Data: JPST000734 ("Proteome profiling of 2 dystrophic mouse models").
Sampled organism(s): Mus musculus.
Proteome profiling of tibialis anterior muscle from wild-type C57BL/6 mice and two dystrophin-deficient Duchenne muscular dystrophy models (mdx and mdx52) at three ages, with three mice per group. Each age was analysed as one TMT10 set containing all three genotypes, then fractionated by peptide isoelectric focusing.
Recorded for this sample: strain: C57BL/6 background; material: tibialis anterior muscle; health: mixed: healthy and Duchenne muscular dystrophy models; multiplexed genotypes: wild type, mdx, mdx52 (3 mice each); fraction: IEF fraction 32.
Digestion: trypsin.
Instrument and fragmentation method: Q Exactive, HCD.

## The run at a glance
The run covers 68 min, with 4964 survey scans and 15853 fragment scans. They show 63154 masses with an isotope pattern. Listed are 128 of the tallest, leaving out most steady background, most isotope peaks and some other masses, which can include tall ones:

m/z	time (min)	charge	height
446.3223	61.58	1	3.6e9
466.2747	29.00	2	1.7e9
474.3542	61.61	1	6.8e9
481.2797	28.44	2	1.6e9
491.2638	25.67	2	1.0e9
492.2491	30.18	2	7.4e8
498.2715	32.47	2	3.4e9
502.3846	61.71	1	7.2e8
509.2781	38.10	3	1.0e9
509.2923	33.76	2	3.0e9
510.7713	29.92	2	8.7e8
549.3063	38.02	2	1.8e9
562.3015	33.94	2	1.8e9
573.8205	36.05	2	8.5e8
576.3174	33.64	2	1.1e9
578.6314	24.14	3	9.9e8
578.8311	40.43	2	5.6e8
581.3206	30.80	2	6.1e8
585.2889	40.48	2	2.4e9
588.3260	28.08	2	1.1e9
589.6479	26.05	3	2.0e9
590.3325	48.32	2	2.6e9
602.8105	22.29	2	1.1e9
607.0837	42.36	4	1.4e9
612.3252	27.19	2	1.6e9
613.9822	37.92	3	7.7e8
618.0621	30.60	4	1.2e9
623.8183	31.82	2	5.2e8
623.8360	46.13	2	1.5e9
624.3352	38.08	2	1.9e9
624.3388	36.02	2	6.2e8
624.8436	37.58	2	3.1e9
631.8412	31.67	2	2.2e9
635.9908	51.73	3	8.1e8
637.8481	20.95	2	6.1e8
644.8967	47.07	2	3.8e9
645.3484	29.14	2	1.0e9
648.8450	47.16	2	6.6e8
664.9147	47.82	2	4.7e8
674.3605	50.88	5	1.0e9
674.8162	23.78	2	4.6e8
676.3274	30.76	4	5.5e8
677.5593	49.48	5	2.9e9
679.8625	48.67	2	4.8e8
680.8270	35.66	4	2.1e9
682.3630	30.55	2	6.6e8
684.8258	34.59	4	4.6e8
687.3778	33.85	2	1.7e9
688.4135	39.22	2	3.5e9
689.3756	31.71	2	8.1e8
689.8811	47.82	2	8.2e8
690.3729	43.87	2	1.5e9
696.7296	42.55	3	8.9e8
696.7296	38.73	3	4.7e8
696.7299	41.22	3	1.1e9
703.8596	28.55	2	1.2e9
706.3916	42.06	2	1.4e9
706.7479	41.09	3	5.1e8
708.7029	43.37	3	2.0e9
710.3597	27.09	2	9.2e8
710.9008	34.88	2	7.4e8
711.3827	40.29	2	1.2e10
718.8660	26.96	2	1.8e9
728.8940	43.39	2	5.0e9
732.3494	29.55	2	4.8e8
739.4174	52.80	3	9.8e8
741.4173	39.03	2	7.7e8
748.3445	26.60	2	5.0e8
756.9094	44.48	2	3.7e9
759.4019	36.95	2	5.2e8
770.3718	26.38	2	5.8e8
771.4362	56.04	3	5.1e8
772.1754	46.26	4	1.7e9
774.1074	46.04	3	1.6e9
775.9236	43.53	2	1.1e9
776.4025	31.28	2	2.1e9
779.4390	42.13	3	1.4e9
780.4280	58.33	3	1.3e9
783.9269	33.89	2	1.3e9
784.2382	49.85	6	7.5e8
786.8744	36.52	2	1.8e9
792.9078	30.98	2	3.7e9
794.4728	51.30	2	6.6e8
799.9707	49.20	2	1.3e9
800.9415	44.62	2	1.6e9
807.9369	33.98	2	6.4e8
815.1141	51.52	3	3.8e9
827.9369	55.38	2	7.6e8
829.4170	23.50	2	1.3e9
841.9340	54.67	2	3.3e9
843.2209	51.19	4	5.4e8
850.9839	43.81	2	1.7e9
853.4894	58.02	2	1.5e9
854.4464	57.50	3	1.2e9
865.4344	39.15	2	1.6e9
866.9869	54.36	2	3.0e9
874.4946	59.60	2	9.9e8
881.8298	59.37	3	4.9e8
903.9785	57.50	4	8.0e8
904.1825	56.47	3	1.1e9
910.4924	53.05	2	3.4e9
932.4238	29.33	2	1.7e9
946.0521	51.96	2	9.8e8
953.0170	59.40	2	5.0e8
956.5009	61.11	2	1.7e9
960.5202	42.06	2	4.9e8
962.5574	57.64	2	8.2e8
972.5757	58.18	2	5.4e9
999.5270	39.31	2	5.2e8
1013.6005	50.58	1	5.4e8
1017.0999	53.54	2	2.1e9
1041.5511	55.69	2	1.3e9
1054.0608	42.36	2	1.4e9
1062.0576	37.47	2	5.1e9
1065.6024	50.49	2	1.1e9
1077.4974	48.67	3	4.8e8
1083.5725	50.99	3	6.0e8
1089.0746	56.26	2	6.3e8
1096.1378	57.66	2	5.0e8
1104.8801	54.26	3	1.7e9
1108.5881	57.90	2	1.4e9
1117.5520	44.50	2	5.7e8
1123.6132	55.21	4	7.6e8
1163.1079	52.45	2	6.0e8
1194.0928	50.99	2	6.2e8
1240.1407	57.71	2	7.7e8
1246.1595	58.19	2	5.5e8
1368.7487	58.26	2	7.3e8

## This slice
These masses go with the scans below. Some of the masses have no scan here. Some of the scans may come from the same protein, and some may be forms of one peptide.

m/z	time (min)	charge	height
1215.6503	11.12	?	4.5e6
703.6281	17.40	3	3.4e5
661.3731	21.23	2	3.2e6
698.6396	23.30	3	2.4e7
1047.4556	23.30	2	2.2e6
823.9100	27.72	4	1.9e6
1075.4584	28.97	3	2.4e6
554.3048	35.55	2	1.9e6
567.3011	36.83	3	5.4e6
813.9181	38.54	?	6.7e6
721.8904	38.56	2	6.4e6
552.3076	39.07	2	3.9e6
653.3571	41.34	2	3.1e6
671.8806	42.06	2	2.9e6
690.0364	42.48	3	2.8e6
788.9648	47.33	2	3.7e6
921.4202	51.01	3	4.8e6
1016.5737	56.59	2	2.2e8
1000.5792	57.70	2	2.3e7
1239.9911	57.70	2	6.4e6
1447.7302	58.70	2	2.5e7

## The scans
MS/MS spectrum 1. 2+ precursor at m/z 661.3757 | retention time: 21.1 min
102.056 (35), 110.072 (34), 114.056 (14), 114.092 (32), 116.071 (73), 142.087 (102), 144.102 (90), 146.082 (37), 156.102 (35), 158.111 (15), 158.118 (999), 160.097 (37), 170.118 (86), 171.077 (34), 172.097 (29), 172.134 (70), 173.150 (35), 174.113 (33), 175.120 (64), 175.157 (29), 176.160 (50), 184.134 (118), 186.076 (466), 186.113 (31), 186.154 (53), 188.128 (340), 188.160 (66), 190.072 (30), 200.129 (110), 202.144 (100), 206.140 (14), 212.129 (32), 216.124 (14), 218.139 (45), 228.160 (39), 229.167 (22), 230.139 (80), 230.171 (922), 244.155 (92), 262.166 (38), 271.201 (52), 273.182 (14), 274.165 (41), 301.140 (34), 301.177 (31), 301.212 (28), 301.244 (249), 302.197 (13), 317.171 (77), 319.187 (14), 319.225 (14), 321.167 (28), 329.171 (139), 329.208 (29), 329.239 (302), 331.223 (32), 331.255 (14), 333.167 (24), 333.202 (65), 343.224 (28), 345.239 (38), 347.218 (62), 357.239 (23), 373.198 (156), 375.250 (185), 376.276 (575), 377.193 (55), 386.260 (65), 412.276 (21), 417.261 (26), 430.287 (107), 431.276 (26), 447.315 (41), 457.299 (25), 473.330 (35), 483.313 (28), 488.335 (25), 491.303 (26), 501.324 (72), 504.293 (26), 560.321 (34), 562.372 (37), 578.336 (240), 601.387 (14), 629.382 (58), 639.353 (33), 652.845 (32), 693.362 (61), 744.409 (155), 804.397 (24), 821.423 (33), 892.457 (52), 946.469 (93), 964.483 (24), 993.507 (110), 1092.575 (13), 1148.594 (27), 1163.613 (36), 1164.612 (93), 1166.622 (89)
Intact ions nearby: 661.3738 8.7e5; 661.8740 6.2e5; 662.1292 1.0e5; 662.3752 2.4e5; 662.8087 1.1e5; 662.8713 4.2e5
First choice: (tmt)-VTAQN(deam)SDK(tmt) (99%)
From: Nebulin (Neb, A0A571BF58)
Fragment assignments: y1 = 376.276; y2 = 491.303; y3 = 578.336; y4 = 693.362; y5 = 821.423; y6 = 892.457; y7 = 993.507; b1 = 329.239; b2 = 430.287; b3 = 501.324; b4 = 629.382; b5 = 744.409; b7 = 946.469; y3-H2O = 560.321; y5-NH3 = 804.397; b2-H2O = 412.276; b3-H2O = 483.313; a1 = 301.244; a3 = 473.330; a4 = 601.387; intact tag = 230.171

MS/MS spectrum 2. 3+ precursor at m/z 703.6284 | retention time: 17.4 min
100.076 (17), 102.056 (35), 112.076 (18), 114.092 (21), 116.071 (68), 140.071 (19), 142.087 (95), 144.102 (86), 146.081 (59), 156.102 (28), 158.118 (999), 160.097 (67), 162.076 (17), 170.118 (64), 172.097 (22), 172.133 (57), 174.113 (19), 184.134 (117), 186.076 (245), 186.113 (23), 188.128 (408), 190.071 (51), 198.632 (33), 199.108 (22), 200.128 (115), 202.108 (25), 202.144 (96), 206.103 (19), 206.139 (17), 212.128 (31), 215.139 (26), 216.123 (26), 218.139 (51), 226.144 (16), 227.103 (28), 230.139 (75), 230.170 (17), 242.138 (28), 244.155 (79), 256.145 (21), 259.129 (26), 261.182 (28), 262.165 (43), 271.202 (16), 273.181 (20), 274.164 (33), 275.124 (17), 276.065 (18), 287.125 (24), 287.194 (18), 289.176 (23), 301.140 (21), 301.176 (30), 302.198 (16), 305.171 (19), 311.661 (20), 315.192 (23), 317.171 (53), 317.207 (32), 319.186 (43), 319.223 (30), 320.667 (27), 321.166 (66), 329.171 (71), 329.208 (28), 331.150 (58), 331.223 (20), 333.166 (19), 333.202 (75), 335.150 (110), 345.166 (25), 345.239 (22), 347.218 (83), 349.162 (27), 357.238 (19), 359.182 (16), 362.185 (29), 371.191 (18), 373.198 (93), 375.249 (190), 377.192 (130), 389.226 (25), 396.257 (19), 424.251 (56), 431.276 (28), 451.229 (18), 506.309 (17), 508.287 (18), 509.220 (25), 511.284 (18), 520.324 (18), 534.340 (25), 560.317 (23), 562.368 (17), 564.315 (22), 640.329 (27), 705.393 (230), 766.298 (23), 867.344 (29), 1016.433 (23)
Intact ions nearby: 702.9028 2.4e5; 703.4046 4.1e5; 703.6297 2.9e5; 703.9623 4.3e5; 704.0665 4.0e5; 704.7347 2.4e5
First choice: (tmt)-GHSETC(cam)DPETGVC(cam)DC(cam)R (65%)
From: Laminin subunit gamma-1 (Lamc1, P02468), if the peptide is right
Fragment assignments: y2 = 335.150; y6 = 766.298; y7 = 867.344; b1 = 287.194; b2 = 424.251; b3 = 511.284; b3 2+ = 256.145; b4 = 640.329; b4 2+ = 320.667; b5 2+ = 371.191; b7 = 1016.433; b4-H2O 2+ = 311.661; b5-H2O 2+ = 362.185; a2 = 396.257; E immonium = 102.056; intact tag = 230.170

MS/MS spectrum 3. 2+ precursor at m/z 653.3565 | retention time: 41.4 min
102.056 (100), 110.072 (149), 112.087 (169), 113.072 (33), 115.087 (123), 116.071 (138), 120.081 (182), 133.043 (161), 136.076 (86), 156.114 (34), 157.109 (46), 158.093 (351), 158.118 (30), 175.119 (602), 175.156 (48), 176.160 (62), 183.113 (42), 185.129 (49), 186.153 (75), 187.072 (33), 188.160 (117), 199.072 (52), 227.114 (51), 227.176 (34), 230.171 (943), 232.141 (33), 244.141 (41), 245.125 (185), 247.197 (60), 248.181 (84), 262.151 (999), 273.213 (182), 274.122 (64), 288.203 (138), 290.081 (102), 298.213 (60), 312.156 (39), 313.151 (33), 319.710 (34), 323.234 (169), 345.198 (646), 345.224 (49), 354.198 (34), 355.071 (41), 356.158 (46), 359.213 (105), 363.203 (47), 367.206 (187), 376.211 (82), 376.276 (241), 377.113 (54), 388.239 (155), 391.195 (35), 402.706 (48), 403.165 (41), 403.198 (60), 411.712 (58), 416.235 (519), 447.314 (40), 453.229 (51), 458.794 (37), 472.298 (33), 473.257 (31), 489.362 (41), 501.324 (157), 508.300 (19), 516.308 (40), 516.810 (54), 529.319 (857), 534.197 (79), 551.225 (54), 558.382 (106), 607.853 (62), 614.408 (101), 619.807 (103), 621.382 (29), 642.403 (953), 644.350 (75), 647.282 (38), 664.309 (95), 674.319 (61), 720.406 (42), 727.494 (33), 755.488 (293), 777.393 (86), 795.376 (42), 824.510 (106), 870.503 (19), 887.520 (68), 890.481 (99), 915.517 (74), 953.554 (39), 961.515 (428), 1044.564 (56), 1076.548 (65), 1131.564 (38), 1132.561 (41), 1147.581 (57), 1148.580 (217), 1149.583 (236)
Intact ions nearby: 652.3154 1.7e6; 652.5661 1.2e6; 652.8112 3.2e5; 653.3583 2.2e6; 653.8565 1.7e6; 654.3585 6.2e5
First choice: (tmt)-DALLLC(cam)ESR (99%)
From: C-type mannose receptor 2 (Mrc2, Q64449)
Fragment assignments: y1 = 175.119; y2 = 262.151; y3 = 391.195; y4 = 551.225; y5 = 664.309; y6 = 777.393; y7 = 890.481; y8 = 961.515; b1 = 345.198; b2 = 416.235; b3 = 529.319; b4 = 642.403; b5 = 755.488; b6 = 915.517; b7 = 1044.564; y1-H2O = 157.109; y1-NH3 = 158.093; y2-H2O = 244.141; y2-NH3 = 245.125; y4-NH3 = 534.197; y5-NH3 = 647.282; a2 = 388.239; a3 = 501.324; a4 = 614.408; a5 = 727.494; a6 = 887.520; p-H2O 2+ = 644.350; internal AL = 185.129; internal LL = 227.176; internal LC(cam) = 274.122; internal C(cam)E = 290.081; internal ALL = 298.213; internal C(cam)ES = 377.113; internal LC(cam)E = 403.165; E immonium = 102.056; R-NH3 immonium = 112.087; C(cam) immonium = 133.043; intact tag = 230.171

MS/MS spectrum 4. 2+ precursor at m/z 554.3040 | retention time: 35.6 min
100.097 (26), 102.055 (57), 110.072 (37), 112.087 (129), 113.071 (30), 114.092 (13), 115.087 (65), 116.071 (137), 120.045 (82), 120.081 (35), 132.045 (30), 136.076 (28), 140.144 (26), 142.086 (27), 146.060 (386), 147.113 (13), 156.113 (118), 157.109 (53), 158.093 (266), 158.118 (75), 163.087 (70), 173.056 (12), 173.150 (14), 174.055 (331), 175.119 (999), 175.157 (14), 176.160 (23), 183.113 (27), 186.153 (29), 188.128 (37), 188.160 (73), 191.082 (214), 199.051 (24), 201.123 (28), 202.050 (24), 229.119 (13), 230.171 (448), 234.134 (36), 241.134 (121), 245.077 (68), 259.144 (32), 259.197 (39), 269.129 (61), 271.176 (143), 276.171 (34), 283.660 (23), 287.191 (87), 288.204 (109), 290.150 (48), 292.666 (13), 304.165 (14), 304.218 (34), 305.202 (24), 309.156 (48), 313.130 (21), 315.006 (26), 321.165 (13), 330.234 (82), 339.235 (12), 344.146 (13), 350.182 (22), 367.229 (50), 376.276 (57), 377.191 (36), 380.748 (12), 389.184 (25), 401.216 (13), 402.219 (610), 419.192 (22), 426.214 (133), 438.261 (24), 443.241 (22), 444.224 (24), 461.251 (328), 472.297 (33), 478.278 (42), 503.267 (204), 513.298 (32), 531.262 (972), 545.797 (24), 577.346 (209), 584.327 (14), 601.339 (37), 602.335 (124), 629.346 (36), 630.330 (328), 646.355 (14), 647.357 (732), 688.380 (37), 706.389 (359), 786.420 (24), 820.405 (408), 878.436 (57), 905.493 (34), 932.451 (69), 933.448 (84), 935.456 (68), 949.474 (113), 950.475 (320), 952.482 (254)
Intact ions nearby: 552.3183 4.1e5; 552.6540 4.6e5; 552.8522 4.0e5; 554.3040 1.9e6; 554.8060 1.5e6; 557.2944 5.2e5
First choice: (tmt)-GDEVW(kyn)LR (90%)
From: Complement C1q tumor necrosis factor-related protein 3 (C1qtnf3, Q9ES30)
Fragment assignments: y1 = 175.119; y2 = 288.204; y3 = 478.278; y4 = 577.346; y5 = 706.389; b1 = 287.191; b2 = 402.219; b3 = 531.262; b4 = 630.330; b5 = 820.405; y1-H2O = 157.109; y1-NH3 = 158.093; y2-NH3 = 271.176; y3-NH3 = 461.251; y5-H2O = 688.380; a1 = 259.197; a3 = 503.267; a4 = 602.335; internal EV-CO = 201.123; internal EV = 229.119; internal DE = 245.077; internal W(kyn)L-CO = 276.171; internal VW(kyn) = 290.150; internal W(kyn)L = 304.165; internal DEV = 344.146; internal EVW(kyn) = 419.192; E immonium = 102.055; R-NH3 immonium = 112.087; intact tag = 230.171

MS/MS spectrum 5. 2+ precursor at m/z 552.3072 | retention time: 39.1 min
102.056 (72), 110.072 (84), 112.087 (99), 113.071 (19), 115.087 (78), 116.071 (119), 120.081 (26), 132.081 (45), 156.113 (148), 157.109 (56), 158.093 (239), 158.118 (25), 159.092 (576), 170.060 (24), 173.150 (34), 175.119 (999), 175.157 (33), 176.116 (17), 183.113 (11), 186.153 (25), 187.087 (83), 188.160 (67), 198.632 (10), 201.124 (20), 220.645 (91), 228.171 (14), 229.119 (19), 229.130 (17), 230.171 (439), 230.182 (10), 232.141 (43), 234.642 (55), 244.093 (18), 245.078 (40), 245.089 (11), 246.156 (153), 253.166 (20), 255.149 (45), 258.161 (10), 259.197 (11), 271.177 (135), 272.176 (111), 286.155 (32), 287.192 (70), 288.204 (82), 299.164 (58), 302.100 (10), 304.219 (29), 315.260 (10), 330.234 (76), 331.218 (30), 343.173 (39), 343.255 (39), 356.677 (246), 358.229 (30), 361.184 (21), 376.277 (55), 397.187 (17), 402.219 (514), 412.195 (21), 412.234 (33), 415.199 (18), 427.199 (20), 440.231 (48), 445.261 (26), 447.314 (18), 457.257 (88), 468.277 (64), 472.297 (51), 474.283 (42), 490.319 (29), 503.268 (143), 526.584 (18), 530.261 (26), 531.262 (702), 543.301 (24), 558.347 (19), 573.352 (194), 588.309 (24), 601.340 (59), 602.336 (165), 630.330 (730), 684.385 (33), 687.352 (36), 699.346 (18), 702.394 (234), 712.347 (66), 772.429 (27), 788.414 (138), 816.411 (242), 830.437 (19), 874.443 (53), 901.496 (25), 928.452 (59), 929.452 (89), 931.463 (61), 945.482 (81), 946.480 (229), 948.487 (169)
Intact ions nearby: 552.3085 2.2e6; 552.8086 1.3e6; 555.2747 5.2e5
Compared with scan 4, this peptide measures about 3.99 Da lighter. Recurring here: that scan's b1, b2, b3, b4, y1 and y2. Moved by the same mass: that scan's b5 to 816.411, y3 to 474.283, y4 to 573.352, y5 to 702.394.
First choice: (tmt)-GDEVWLR (99%)
From: Complement C1q tumor necrosis factor-related protein 3 (C1qtnf3, Q9ES30)
Fragment assignments: y1 = 175.119; y2 = 288.204; y3 = 474.283; y4 = 573.352; y5 = 702.394; b1 = 287.192; b2 = 402.219; b3 = 531.262; b4 = 630.330; b5 = 816.411; y1-H2O = 157.109; y1-NH3 = 158.093; y2-NH3 = 271.177; y3-NH3 = 457.257; y5-H2O = 684.385; a1 = 259.197; a3 = 503.268; a4 = 602.336; a5 = 788.414; p-H2O 2+ = 543.301; internal EV-CO = 201.124; internal EV = 229.119; internal DE = 245.078; internal VW-CO = 258.161; internal VW = 286.155; internal EVW-H2O = 397.187; internal EVW = 415.199; E immonium = 102.056; R-NH3 immonium = 112.087; W immonium = 159.092; intact tag = 230.171

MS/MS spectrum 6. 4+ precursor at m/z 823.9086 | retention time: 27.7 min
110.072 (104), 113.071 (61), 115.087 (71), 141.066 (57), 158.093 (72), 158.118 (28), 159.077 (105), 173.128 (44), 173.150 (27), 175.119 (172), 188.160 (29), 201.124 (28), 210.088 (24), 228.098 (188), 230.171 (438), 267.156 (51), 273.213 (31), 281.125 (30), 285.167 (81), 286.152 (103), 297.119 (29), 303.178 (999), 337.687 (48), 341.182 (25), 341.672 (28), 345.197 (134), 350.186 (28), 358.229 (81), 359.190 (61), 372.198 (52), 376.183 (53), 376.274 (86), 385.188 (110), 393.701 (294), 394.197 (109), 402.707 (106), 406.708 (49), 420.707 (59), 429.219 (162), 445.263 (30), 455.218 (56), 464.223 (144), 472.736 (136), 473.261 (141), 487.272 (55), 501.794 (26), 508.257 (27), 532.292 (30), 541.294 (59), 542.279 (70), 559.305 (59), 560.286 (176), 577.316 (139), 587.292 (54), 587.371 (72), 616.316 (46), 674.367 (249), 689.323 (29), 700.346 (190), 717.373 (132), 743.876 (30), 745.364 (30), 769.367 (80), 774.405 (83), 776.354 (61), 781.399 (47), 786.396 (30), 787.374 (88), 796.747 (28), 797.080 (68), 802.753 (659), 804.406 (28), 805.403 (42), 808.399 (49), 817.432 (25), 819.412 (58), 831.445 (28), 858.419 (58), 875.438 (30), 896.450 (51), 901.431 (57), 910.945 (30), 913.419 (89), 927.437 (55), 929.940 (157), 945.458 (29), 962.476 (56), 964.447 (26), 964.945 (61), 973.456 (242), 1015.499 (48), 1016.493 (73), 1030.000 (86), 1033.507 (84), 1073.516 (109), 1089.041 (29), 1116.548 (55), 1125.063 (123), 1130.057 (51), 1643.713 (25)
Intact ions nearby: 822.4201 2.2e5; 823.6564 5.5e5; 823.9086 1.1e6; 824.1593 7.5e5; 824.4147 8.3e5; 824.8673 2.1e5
First choice: (tmt)-DQ(deam)SRSASALSISGGEEK(tmt)SEHSEAADQR picked at isotope +1 (90%)
From: Nebulin (Neb, A0A571BF58)
Fragment assignments: y1 = 175.119; y2 = 303.178; y6 = 689.323; y7 = 776.354; y8 = 913.419; y11 2+ = 743.876; y12 2+ = 808.399; y14 2+ = 901.431; y15 2+ = 929.940; y16 2+ = 973.456; y17 2+ = 1030.000; y18 2+ = 1073.516; y19 2+ = 1130.057; b1 = 345.197; b4 = 717.373; b4 2+ = 359.190; b5 = 804.406; b5 2+ = 402.707; b6 = 875.438; b7 = 962.476; b8 = 1033.507; b14 2+ = 774.405; y1-NH3 = 158.093; y2-H2O = 285.167; y2-NH3 = 286.152; y16-H2O 2+ = 964.447; y16-NH3 2+ = 964.945; b4-NH3 = 700.346; b4-H2O 2+ = 350.186; b5-H2O = 786.396; b5-NH3 = 787.374; b5-H2O 2+ = 393.701; b5-NH3 2+ = 394.197; b6-NH3 = 858.419; b6-H2O 2+ = 429.219; b7-NH3 = 945.458; b7-H2O 2+ = 472.736; b8-H2O = 1015.499; b8-NH3 = 1016.493; b8-H2O 2+ = 508.257; internal SA-H2O = 141.066; internal SA = 159.077; internal LS-CO = 173.128; internal LS = 201.124; H immonium = 110.072; intact tag = 230.171; b5 M+1 = 805.403

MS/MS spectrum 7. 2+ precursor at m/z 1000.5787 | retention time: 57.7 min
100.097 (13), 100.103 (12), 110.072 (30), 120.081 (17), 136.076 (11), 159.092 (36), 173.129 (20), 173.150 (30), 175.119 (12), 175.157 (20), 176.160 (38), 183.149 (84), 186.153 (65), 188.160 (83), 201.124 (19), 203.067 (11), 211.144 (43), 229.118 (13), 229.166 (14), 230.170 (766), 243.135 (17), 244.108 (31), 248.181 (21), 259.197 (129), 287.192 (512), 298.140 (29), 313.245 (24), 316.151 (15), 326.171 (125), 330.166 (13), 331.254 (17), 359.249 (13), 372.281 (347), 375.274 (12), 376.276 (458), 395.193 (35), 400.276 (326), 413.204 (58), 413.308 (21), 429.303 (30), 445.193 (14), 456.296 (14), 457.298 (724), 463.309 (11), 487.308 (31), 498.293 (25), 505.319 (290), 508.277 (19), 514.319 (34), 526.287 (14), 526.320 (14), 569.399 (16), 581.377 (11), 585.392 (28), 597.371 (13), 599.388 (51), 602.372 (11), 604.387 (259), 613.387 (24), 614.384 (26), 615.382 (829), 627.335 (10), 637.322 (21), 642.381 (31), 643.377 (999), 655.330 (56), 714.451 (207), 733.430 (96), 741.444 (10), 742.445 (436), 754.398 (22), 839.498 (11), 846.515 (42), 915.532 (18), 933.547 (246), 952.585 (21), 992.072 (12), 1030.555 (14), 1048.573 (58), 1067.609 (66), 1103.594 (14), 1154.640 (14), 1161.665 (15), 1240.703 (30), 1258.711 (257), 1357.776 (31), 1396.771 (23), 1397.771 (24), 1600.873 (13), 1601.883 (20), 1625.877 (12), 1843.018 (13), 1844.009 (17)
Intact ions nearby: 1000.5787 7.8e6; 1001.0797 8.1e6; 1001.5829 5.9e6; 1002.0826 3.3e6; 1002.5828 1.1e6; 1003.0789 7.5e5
First choice: (tmt)-GIGWVPIDSLEVEK(tmt) (99%)
From: Nebulin (Neb, A0A571BF58)
Fragment assignments: y1 = 376.276; y2 = 505.319; y3 = 604.387; y4 = 733.430; y5 = 846.515; y6 = 933.547; y7 = 1048.573; y8 = 1161.665; y9 = 1258.711; y10 = 1357.776; y12 = 1600.873; b1 = 287.192; b2 = 400.276; b3 = 457.298; b4 = 643.377; b5 = 742.445; b6 = 839.498; b7 = 952.585; b8 = 1067.609; b9 = 1154.640; b11 = 1396.771; y1-NH3 = 359.249; y2-H2O = 487.308; y6-H2O = 915.532; y7-H2O = 1030.555; y9-H2O = 1240.703; a1 = 259.197; a2 = 372.281; a3 = 429.303; a4 = 615.382; a5 = 714.451; p-NH3 2+ = 992.072; internal SL-CO = 173.129; internal PI-CO = 183.149; internal SL = 201.124; internal DS = 203.067; internal PI = 211.144; internal ID = 229.118; internal LE = 243.135; internal GW = 244.108; internal IDS-H2O = 298.140; internal IDS = 316.151; internal PID = 326.171; internal SLE = 330.166; internal PIDS = 413.204; internal DSLE = 445.193; internal PIDSL = 526.287; internal PIDSLE = 655.330; W immonium = 159.092; intact tag = 230.170; b11 M+1 = 1397.771; y12 M+1 = 1601.883

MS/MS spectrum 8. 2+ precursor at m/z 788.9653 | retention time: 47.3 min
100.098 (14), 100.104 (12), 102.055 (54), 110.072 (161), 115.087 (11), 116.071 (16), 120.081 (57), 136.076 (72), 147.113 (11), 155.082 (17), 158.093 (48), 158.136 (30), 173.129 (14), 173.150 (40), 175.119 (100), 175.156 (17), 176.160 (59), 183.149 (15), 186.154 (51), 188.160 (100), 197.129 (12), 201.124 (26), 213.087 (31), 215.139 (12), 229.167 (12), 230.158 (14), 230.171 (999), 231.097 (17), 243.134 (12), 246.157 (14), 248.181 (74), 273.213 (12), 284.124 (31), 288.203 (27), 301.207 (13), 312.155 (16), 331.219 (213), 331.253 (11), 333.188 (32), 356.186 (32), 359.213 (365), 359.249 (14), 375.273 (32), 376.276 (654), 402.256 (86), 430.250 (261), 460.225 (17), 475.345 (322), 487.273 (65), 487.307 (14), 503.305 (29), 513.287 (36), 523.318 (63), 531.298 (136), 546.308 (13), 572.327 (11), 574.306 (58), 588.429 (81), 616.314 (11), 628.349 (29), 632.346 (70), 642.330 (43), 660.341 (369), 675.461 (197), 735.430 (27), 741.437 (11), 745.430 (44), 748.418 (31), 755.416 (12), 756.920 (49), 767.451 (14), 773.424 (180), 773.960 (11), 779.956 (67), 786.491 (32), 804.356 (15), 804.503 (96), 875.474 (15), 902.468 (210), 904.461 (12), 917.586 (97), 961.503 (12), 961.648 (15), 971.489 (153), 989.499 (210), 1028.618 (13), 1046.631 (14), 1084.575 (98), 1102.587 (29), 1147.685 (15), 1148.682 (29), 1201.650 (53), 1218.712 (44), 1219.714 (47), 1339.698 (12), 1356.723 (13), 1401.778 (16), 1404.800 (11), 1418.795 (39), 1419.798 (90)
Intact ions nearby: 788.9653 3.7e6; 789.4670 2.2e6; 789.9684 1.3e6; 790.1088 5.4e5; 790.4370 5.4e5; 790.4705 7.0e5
First choice: (tmt)-EATELQ(deam)SIVK(tmt) (99%)
From: Nebulin (Neb, A0A571BF58)
Fragment assignments: y1 = 376.276; y2 = 475.345; y3 = 588.429; y4 = 675.461; y5 = 804.503; y6 = 917.586; y7 = 1046.631; y8 = 1147.685; y9 = 1218.712; b1 = 359.213; b2 = 430.250; b3 = 531.298; b4 = 660.341; b5 = 773.424; b6 = 902.468; b7 = 989.499; b8 = 1102.587; b9 = 1201.650; y1-NH3 = 359.249; y5-H2O = 786.491; y7-H2O = 1028.618; b3-H2O = 513.287; b4-H2O = 642.330; b5-H2O = 755.416; b7-H2O = 971.489; b8-H2O = 1084.575; a1 = 331.219; a2 = 402.256; a3 = 503.305; a4 = 632.346; a5 = 745.430; a7 = 961.503; p-H2O 2+ = 779.956; internal SI-CO = 173.129; internal SI = 201.124; internal TE-H2O = 213.087; internal EL-CO = 215.139; internal TE = 231.097; internal EL = 243.134; E immonium = 102.055; intact tag = 230.171; y9 M+1 = 1219.714

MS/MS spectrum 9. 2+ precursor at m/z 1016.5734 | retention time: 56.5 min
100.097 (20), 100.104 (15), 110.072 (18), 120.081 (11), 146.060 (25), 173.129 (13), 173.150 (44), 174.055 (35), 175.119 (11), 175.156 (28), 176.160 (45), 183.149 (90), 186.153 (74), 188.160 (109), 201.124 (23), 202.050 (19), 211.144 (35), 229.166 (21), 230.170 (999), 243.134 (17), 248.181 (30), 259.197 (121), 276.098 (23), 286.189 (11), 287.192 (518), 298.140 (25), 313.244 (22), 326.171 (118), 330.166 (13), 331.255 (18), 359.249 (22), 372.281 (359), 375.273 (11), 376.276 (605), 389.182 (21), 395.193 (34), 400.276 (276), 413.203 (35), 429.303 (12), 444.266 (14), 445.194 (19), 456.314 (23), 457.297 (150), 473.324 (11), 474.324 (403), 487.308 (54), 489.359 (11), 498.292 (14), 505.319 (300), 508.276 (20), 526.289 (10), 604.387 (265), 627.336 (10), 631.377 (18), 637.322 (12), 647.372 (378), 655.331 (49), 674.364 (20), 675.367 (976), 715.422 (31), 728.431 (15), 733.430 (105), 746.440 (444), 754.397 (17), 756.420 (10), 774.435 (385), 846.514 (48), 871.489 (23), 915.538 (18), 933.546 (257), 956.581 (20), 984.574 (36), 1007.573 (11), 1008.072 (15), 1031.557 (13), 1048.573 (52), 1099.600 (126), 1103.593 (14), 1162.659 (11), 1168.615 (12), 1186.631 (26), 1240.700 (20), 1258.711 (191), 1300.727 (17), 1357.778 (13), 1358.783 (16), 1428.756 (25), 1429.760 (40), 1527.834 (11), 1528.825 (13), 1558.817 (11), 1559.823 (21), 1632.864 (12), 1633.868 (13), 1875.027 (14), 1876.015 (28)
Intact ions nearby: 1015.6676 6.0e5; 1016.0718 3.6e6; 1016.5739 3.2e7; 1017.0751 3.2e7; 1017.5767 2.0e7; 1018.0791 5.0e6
Compared with scan 7, the neutral mass is about 31.99 Da heavier. Shared peaks include scan 7's y2, y3, y4, y5, y6, y7, y9 and y10. Moved by the same mass: that scan's b4 to 675.367, b5 to 774.435, b6 to 871.489, b7 to 984.574, b8 to 1099.600.
First choice: (tmt)-GIGW(diox)VPIDSLEVEK(tmt) (90%)
From: Nebulin (Neb, A0A571BF58)
Fragment assignments: y1 = 376.276; y2 = 505.319; y3 = 604.387; y4 = 733.430; y5 = 846.514; y6 = 933.546; y7 = 1048.573; y9 = 1258.711; y10 = 1357.778; y12 = 1632.864; b1 = 287.192; b2 = 400.276; b3 = 457.297; b4 = 675.367; b5 = 774.435; b6 = 871.489; b7 = 984.574; b8 = 1099.600; b9 = 1186.631; b11 = 1428.756; b12 = 1527.834; y1-NH3 = 359.249; y2-H2O = 487.308; y4-H2O = 715.422; y6-H2O = 915.538; y9-H2O = 1240.700; y11-NH3 = 1558.817; b5-H2O = 756.420; b9-H2O = 1168.615; a1 = 259.197; a2 = 372.281; a3 = 429.303; a4 = 647.372; a5 = 746.440; a7 = 956.581; p-H2O 2+ = 1007.573; internal SL-CO = 173.129; internal PI-CO = 183.149; internal SL = 201.124; internal PI = 211.144; internal LE = 243.134; internal GW(diox) = 276.098; internal PID = 326.171; internal SLE = 330.166; internal IGW(diox) = 389.182; internal PIDS = 413.203; internal DSLE = 445.194; internal PIDSL = 526.289; internal PIDSLE = 655.331; intact tag = 230.170; p-H2O 2+ M+1 = 1008.072; y10 M+1 = 1358.783; b11 M+1 = 1429.760; b12 M+1 = 1528.825; y12 M+1 = 1633.868

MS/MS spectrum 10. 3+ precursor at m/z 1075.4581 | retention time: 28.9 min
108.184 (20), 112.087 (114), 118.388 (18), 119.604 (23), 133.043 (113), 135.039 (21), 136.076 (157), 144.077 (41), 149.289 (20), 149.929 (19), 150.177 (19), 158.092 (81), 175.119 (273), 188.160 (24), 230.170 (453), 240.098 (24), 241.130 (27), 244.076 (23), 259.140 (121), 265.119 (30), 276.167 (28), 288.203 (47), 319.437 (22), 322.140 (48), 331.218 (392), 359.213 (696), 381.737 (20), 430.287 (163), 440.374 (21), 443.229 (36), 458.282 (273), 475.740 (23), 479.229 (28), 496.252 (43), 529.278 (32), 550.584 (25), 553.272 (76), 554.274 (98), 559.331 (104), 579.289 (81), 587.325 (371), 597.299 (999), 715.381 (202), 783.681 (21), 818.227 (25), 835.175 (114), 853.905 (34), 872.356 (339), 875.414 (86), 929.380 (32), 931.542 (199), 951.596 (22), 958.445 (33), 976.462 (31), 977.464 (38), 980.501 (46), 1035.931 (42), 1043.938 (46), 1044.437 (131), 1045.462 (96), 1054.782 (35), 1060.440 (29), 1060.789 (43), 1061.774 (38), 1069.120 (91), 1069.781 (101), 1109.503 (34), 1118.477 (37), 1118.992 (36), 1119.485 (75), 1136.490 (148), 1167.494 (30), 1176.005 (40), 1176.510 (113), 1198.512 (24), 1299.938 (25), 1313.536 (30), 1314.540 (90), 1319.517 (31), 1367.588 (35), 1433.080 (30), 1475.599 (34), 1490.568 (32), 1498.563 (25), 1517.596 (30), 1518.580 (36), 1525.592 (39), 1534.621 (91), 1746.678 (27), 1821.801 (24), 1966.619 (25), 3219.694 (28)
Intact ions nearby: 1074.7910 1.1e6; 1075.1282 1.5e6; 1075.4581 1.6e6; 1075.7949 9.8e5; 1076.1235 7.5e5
First choice: (tmt)-EVEQC(cam)TC(cam)PPGYRGPSC(cam)QDC(cam)DTGYTR picked at isotope +2 (95%)
From: Basement membrane-specific heparan sulfate proteoglycan core protein (Hspg2, Q05793)
Fragment assignments: y1 = 175.119; y2 = 276.167; y4 = 496.252; y5 = 597.299; y7 = 872.356; y18 2+ = 1043.938; b1 = 359.213; b2 = 458.282; b3 = 587.325; b4 = 715.381; b5 = 875.414; b6 = 976.462; b7 = 1136.490; b18 2+ = 1176.005; b20 2+ = 1313.536; y1-NH3 = 158.092; y2-NH3 = 259.140; y4-NH3 = 479.229; y5-H2O = 579.289; y13-H2O = 1498.563; b6-H2O = 958.445; b16-H2O 2+ = 1045.462; b18-NH3 2+ = 1167.494; a1 = 331.218; a2 = 430.287; a3 = 559.331; p-NH3 3+ = 1069.120; internal YT = 265.119; internal TGY = 322.140; R-NH3 immonium = 112.087; C(cam) immonium = 133.043; Y immonium = 136.076; intact tag = 230.170; b6 M+1 = 977.464; y18 2+ M+1 = 1044.437; b18 2+ M+1 = 1176.510

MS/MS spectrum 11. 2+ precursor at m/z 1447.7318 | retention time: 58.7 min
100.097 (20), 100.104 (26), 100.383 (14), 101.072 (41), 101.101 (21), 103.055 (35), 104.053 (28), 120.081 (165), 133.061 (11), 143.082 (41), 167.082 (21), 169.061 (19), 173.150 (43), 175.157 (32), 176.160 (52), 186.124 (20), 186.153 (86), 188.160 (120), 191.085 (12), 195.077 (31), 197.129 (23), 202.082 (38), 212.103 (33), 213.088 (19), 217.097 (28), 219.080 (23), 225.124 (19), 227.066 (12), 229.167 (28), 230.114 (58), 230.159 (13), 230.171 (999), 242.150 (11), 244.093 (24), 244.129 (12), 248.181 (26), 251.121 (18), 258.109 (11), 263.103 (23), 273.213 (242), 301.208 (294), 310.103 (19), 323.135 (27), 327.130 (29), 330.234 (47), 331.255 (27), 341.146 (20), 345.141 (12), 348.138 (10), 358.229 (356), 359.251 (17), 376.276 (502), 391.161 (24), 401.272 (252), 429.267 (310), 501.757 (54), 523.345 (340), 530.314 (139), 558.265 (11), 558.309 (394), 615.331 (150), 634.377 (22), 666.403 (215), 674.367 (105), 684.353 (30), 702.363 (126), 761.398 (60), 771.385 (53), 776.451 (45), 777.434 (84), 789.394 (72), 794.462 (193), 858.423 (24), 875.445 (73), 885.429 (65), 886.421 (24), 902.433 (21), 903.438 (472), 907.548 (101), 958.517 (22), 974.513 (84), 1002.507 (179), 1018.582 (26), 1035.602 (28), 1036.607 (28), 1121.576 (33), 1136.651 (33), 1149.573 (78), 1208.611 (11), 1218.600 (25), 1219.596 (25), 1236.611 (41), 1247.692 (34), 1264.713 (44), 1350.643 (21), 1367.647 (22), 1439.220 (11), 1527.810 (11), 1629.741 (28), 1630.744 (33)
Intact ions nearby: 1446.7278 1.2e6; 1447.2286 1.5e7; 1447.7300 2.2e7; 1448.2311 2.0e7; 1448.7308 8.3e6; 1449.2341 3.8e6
First choice: (tmt)-IEGGSSNVFSM(ox)FEQTQIQE(me)FK(tmt) (40%)
From: Myosin regulatory light chain 2, ventricular/cardiac muscle isoform (Myl2, P51667), if the peptide is right
Fragment assignments: y1 = 376.276; y2 = 523.345; y3 = 666.403; y4 = 794.462; y5 = 907.548; y6 = 1035.602; y7 = 1136.651; y8 = 1264.713; y1-NH3 = 359.251; y4-H2O = 776.451; y4-NH3 = 777.434; y6-NH3 = 1018.582; y8-NH3 = 1247.692; y14-NH3 2+ = 1002.507; p-NH3 2+ = 1439.220; internal GGS = 202.082; internal EGG = 244.093; Q immonium = 101.072; M immonium = 104.053; F immonium = 120.081; intact tag = 230.171; y6 M+1 = 1036.607

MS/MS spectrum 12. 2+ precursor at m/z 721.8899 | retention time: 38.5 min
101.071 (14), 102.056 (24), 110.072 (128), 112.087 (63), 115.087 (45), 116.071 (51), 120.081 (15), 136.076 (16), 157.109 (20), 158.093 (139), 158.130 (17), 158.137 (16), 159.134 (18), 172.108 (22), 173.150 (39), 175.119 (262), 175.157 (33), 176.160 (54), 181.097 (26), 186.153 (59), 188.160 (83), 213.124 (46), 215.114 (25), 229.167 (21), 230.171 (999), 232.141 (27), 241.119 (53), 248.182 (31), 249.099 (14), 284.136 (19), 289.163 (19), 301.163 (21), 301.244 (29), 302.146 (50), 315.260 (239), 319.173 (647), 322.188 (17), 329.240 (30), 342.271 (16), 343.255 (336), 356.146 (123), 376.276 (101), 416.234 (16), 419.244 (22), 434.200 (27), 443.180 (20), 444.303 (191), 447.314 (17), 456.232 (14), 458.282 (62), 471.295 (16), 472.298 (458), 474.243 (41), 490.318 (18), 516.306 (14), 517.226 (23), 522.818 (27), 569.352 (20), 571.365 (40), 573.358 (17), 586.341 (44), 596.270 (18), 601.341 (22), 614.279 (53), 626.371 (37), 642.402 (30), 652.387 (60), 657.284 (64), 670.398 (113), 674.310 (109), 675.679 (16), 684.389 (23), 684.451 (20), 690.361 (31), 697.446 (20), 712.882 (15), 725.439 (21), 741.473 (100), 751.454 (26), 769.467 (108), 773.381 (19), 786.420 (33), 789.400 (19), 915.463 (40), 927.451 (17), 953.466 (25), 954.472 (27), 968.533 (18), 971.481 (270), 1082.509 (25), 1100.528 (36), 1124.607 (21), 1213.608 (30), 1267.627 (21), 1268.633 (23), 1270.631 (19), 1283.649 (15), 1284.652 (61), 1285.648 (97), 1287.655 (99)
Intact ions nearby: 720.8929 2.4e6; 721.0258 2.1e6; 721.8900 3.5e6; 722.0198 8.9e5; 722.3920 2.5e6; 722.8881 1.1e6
First choice: (tmt)-LEPTVPE(me)DSGR (85%)
From: Basement membrane-specific heparan sulfate proteoglycan core protein (Hspg2, Q05793)
Fragment assignments: y1 = 175.119; y2 = 232.141; y3 = 319.173; y4 = 434.200; y6 = 674.310; y7 = 773.381; y9 = 971.481; y10 = 1100.528; b1 = 343.255; b2 = 472.298; b3 = 569.352; b4 = 670.398; b5 = 769.467; b8 = 1124.607; y1-H2O = 157.109; y1-NH3 = 158.093; y2-NH3 = 215.114; y3-H2O = 301.163; y3-NH3 = 302.146; y6-NH3 = 657.284; y9-H2O = 953.466; y10-H2O = 1082.509; b4-H2O = 652.387; b5-H2O = 751.454; a1 = 315.260; a2 = 444.303; a4 = 642.402; a5 = 741.473; p-H2O 2+ = 712.882; internal PE(me)-CO = 213.124; internal PE(me) = 241.119; internal PE(me)D = 356.146; internal PE(me)DS = 443.180; E immonium = 102.056; R-NH3 immonium = 112.087; intact tag = 230.171; y9-H2O M+1 = 954.472

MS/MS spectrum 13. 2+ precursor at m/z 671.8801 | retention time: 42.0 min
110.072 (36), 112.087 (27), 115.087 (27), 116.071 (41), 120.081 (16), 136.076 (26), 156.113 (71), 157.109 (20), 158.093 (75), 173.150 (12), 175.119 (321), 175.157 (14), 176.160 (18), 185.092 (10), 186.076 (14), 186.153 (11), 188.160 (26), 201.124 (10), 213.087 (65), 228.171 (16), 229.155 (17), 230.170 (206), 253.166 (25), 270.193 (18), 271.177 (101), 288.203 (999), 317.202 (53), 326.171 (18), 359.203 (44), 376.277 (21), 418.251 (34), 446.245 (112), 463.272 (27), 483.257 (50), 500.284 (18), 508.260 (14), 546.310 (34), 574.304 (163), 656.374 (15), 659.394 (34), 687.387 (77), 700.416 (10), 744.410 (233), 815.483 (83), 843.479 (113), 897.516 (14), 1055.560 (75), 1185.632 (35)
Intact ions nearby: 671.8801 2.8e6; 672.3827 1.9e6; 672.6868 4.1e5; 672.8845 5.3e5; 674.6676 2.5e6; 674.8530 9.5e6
First choice: (tmt)-SEQLGVPDLR (99%)
From: Methionine synthase (Mtr, A6H5Y3)
Fragment assignments: y1 = 175.119; y2 = 288.203; y4 = 500.284; y6 = 656.374; y8 = 897.516; b1 = 317.202; b2 = 446.245; b3 = 574.304; b4 = 687.387; b5 = 744.410; b6 = 843.479; b8 = 1055.560; y1-H2O = 157.109; y1-NH3 = 158.093; y2-H2O = 270.193; y2-NH3 = 271.177; y4-NH3 = 483.257; a2 = 418.251; a3 = 546.310; a4 = 659.394; a6 = 815.483; internal PD-CO = 185.092; internal PD = 213.087; internal PDL = 326.171; R-NH3 immonium = 112.087; intact tag = 230.170

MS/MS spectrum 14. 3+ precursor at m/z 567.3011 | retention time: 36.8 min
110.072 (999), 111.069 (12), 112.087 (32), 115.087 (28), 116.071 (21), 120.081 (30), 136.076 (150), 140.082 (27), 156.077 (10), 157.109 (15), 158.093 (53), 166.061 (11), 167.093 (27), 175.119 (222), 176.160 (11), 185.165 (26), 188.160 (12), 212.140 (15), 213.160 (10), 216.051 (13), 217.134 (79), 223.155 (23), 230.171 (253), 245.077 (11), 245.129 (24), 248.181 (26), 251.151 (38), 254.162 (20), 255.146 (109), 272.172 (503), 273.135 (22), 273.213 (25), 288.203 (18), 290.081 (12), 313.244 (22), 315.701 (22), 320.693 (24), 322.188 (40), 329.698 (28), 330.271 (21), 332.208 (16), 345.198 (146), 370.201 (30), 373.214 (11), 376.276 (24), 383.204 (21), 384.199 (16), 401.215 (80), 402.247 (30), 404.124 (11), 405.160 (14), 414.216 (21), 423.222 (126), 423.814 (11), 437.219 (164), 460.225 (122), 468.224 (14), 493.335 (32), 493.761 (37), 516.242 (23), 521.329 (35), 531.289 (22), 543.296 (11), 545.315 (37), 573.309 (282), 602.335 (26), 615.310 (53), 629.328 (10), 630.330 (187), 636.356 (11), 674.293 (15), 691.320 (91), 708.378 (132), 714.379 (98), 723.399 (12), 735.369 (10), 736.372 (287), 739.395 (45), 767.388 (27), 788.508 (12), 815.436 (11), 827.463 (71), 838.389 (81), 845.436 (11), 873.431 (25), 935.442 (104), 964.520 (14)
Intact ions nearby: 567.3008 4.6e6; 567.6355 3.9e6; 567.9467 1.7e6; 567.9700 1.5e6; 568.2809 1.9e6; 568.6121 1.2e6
First choice: (tmt)-DK(succ)YHLVVDEPR (90%)
From: Nebulin (Neb, A0A571BF58)
Fragment assignments: y1 = 175.119; y2 = 272.172; y3 = 401.215; y4 = 516.242; y5 = 615.310; y6 = 714.379; y7 = 827.463; y8 = 964.520; b1 = 345.198; b2 = 573.309; b3 = 736.372; b4 = 873.431; b4 2+ = 437.219; b5 2+ = 493.761; b6 2+ = 543.296; y1-H2O = 157.109; y1-NH3 = 158.093; y2-H2O = 254.162; y2-NH3 = 255.146; y3-H2O = 383.204; a2 = 545.315; a3 = 708.378; a4 = 845.436; internal LV-CO = 185.165; internal LV = 213.160; internal HL-CO = 223.155; internal DE = 245.077; internal HL = 251.151; internal YHL = 414.216; H immonium = 110.072; R-NH3 immonium = 112.087; Y immonium = 136.076; intact tag = 230.171

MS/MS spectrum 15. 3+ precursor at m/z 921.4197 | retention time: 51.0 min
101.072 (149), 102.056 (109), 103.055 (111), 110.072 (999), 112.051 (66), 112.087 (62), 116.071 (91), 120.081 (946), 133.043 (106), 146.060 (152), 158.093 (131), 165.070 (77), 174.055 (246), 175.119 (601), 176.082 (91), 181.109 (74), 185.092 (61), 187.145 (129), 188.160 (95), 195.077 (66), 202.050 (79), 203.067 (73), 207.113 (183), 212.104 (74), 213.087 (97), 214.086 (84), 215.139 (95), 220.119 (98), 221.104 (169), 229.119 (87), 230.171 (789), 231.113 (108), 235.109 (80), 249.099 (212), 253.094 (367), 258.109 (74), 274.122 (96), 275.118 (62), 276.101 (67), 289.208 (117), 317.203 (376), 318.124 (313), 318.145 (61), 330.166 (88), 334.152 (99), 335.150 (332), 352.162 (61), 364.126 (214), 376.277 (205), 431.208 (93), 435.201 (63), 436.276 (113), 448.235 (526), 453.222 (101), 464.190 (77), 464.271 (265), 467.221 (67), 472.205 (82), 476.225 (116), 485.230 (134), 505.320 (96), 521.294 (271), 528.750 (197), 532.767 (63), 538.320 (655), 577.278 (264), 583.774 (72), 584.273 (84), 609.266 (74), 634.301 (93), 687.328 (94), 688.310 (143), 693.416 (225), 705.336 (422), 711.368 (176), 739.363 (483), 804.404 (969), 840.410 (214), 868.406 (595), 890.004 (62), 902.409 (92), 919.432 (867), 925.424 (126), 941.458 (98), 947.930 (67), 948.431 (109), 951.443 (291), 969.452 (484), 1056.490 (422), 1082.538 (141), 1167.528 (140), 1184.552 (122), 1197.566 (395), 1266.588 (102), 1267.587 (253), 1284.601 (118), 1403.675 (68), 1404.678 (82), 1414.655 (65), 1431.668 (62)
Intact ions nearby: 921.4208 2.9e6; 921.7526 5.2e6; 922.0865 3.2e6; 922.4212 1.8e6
First choice: (tmt)-SFGW(diox)ETLDSFM(ox)QHDVQELC(cam)R (90%)
From: Ubiquitin carboxyl-terminal hydrolase 7 (Usp7, Q6A4J8)
Fragment assignments: y1 = 175.119; y2 = 335.150; y3 = 448.235; y4 = 577.278; y5 = 705.336; y6 = 804.404; y7 = 919.432; y8 = 1056.490; y8 2+ = 528.750; y9 = 1184.552; y15 2+ = 947.930; b1 = 317.203; b2 = 464.271; b3 = 521.294; b4 = 739.363; b5 = 868.406; b6 = 969.452; b7 = 1082.538; b8 = 1197.566; b9 = 1284.601; b10 = 1431.668; y1-NH3 = 158.093; y2-NH3 = 318.124; y3-NH3 = 431.208; y5-H2O = 687.328; y5-NH3 = 688.310; y7-NH3 = 902.409; y9-NH3 = 1167.528; y9-H2O 2+ = 583.774; y10-CH4SO = 1267.587; y11-CH4SO = 1414.655; b6-H2O = 951.443; b9-H2O = 1266.588; a1 = 289.208; a2 = 436.276; a4 = 711.368; a5 = 840.410; a6 = 941.458; a10 = 1403.675; internal TL-CO = 187.145; internal DS = 203.067; internal SF-CO = 207.113; internal TL = 215.139; internal LD = 229.119; internal SF = 235.109; internal HD = 253.094; internal QE = 258.109; internal LC(cam) = 274.122; internal GW(diox) = 276.101; internal TLD = 330.166; internal HDV = 352.162; internal DVQE = 472.205; Q immonium = 101.072; E immonium = 102.056; H immonium = 110.072; R-NH3 immonium = 112.087; F immonium = 120.081; C(cam) immonium = 133.043; intact tag = 230.171; y9-H2O 2+ M+1 = 584.273; y15 2+ M+1 = 948.431; a10 M+1 = 1404.678

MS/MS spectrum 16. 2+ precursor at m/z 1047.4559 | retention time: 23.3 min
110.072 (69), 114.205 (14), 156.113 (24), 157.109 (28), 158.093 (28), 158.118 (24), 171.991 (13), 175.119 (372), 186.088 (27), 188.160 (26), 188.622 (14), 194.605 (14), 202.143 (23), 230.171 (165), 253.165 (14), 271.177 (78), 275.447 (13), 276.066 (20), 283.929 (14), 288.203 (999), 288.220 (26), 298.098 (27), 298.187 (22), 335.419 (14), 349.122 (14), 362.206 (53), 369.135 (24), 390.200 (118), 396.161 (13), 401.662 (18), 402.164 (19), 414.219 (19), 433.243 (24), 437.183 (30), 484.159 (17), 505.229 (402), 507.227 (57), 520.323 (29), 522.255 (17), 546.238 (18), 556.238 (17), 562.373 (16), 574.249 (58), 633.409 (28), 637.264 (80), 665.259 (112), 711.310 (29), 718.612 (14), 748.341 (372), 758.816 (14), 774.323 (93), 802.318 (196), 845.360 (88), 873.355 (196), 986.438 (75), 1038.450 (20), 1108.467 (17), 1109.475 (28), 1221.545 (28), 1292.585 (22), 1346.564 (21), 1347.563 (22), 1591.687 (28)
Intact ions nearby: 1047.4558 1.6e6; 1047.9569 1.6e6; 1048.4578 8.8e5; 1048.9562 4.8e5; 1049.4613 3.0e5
First choice: (tmt)-C(cam)DC(cam)HALGSTN(deam)GQC(cam)DIR (98%)
From: Laminin subunit gamma-1 (Lamc1, P02468)
Fragment assignments: y1 = 175.119; y2 = 288.203; y6 = 748.341; y10 = 1108.467; y11 = 1221.545; y12 = 1292.585; b1 = 390.200; b2 = 505.229; b3 = 665.259; b4 = 802.318; b5 = 873.355; b6 = 986.438; b10 = 1346.564; y1-H2O = 157.109; y1-NH3 = 158.093; y2-NH3 = 271.177; y4-NH3 = 546.238; y7-H2O = 845.360; a1 = 362.206; a3 = 637.264; a4 = 774.323; p-H2O 2+ = 1038.450; internal GQ = 186.088; internal DC(cam) = 276.066; internal C(cam)H = 298.098; internal C(cam)HA = 369.135; internal TN(deam)GQ = 402.164; internal DC(cam)HA = 484.159; H immonium = 110.072; intact tag = 230.171; b10 M+1 = 1347.563

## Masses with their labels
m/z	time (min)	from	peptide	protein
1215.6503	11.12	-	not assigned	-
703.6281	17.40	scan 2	(tmt)-GHSETC(cam)DPETGVC(cam)DC(cam)R (uncertain)	Lamc1, if the peptide is right
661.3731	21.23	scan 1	(tmt)-VTAQN(deam)SDK(tmt)	Neb
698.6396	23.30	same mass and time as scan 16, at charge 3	(tmt)-C(cam)DC(cam)HALGSTN(deam)GQC(cam)DIR	Lamc1
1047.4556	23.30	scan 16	(tmt)-C(cam)DC(cam)HALGSTN(deam)GQC(cam)DIR	Lamc1
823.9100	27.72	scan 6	(tmt)-DQ(deam)SRSASALSISGGEEK(tmt)SEHSEAADQR picked at isotope +1	Neb
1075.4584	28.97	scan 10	(tmt)-EVEQC(cam)TC(cam)PPGYRGPSC(cam)QDC(cam)DTGYTR picked at isotope +2	Hspg2
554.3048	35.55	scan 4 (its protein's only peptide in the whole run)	(tmt)-GDEVW(kyn)LR	C1qtnf3 (rests on one peptide)
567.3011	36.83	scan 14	(tmt)-DK(succ)YHLVVDEPR	Neb
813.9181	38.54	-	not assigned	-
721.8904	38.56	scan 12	(tmt)-LEPTVPE(me)DSGR	Hspg2
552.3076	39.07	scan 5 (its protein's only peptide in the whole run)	(tmt)-GDEVWLR	C1qtnf3 (rests on one peptide)
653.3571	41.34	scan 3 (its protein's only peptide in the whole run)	(tmt)-DALLLC(cam)ESR	Mrc2 (rests on one peptide)
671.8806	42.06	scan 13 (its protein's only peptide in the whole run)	(tmt)-SEQLGVPDLR	Mtr (rests on one peptide)
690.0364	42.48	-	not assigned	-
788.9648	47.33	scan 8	(tmt)-EATELQ(deam)SIVK(tmt)	Neb
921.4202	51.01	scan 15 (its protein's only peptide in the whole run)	(tmt)-SFGW(diox)ETLDSFM(ox)QHDVQELC(cam)R	Usp7 (rests on one peptide)
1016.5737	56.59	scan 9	(tmt)-GIGW(diox)VPIDSLEVEK(tmt)	Neb
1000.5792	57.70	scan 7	(tmt)-GIGWVPIDSLEVEK(tmt)	Neb
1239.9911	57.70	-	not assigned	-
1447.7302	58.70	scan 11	(tmt)-IEGGSSNVFSM(ox)FEQTQIQE(me)FK(tmt) (only a guess)	Myl2, if the peptide is right

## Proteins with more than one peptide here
- Scans 1, 6, 7, 8, 9 and 14: 5 peptides of Nebulin (Neb, A0A571BF58). These scans cover residues 444-451, 1685-1698, 6139-6149, 6651-6660 and 7388-7414 of its 7523 residues.
- Scans 10 and 12: 2 peptides of Basement membrane-specific heparan sulfate proteoglycan core protein (Hspg2, Q05793). These scans cover residues 1122-1146 and 2673-2683 of its 3707 residues.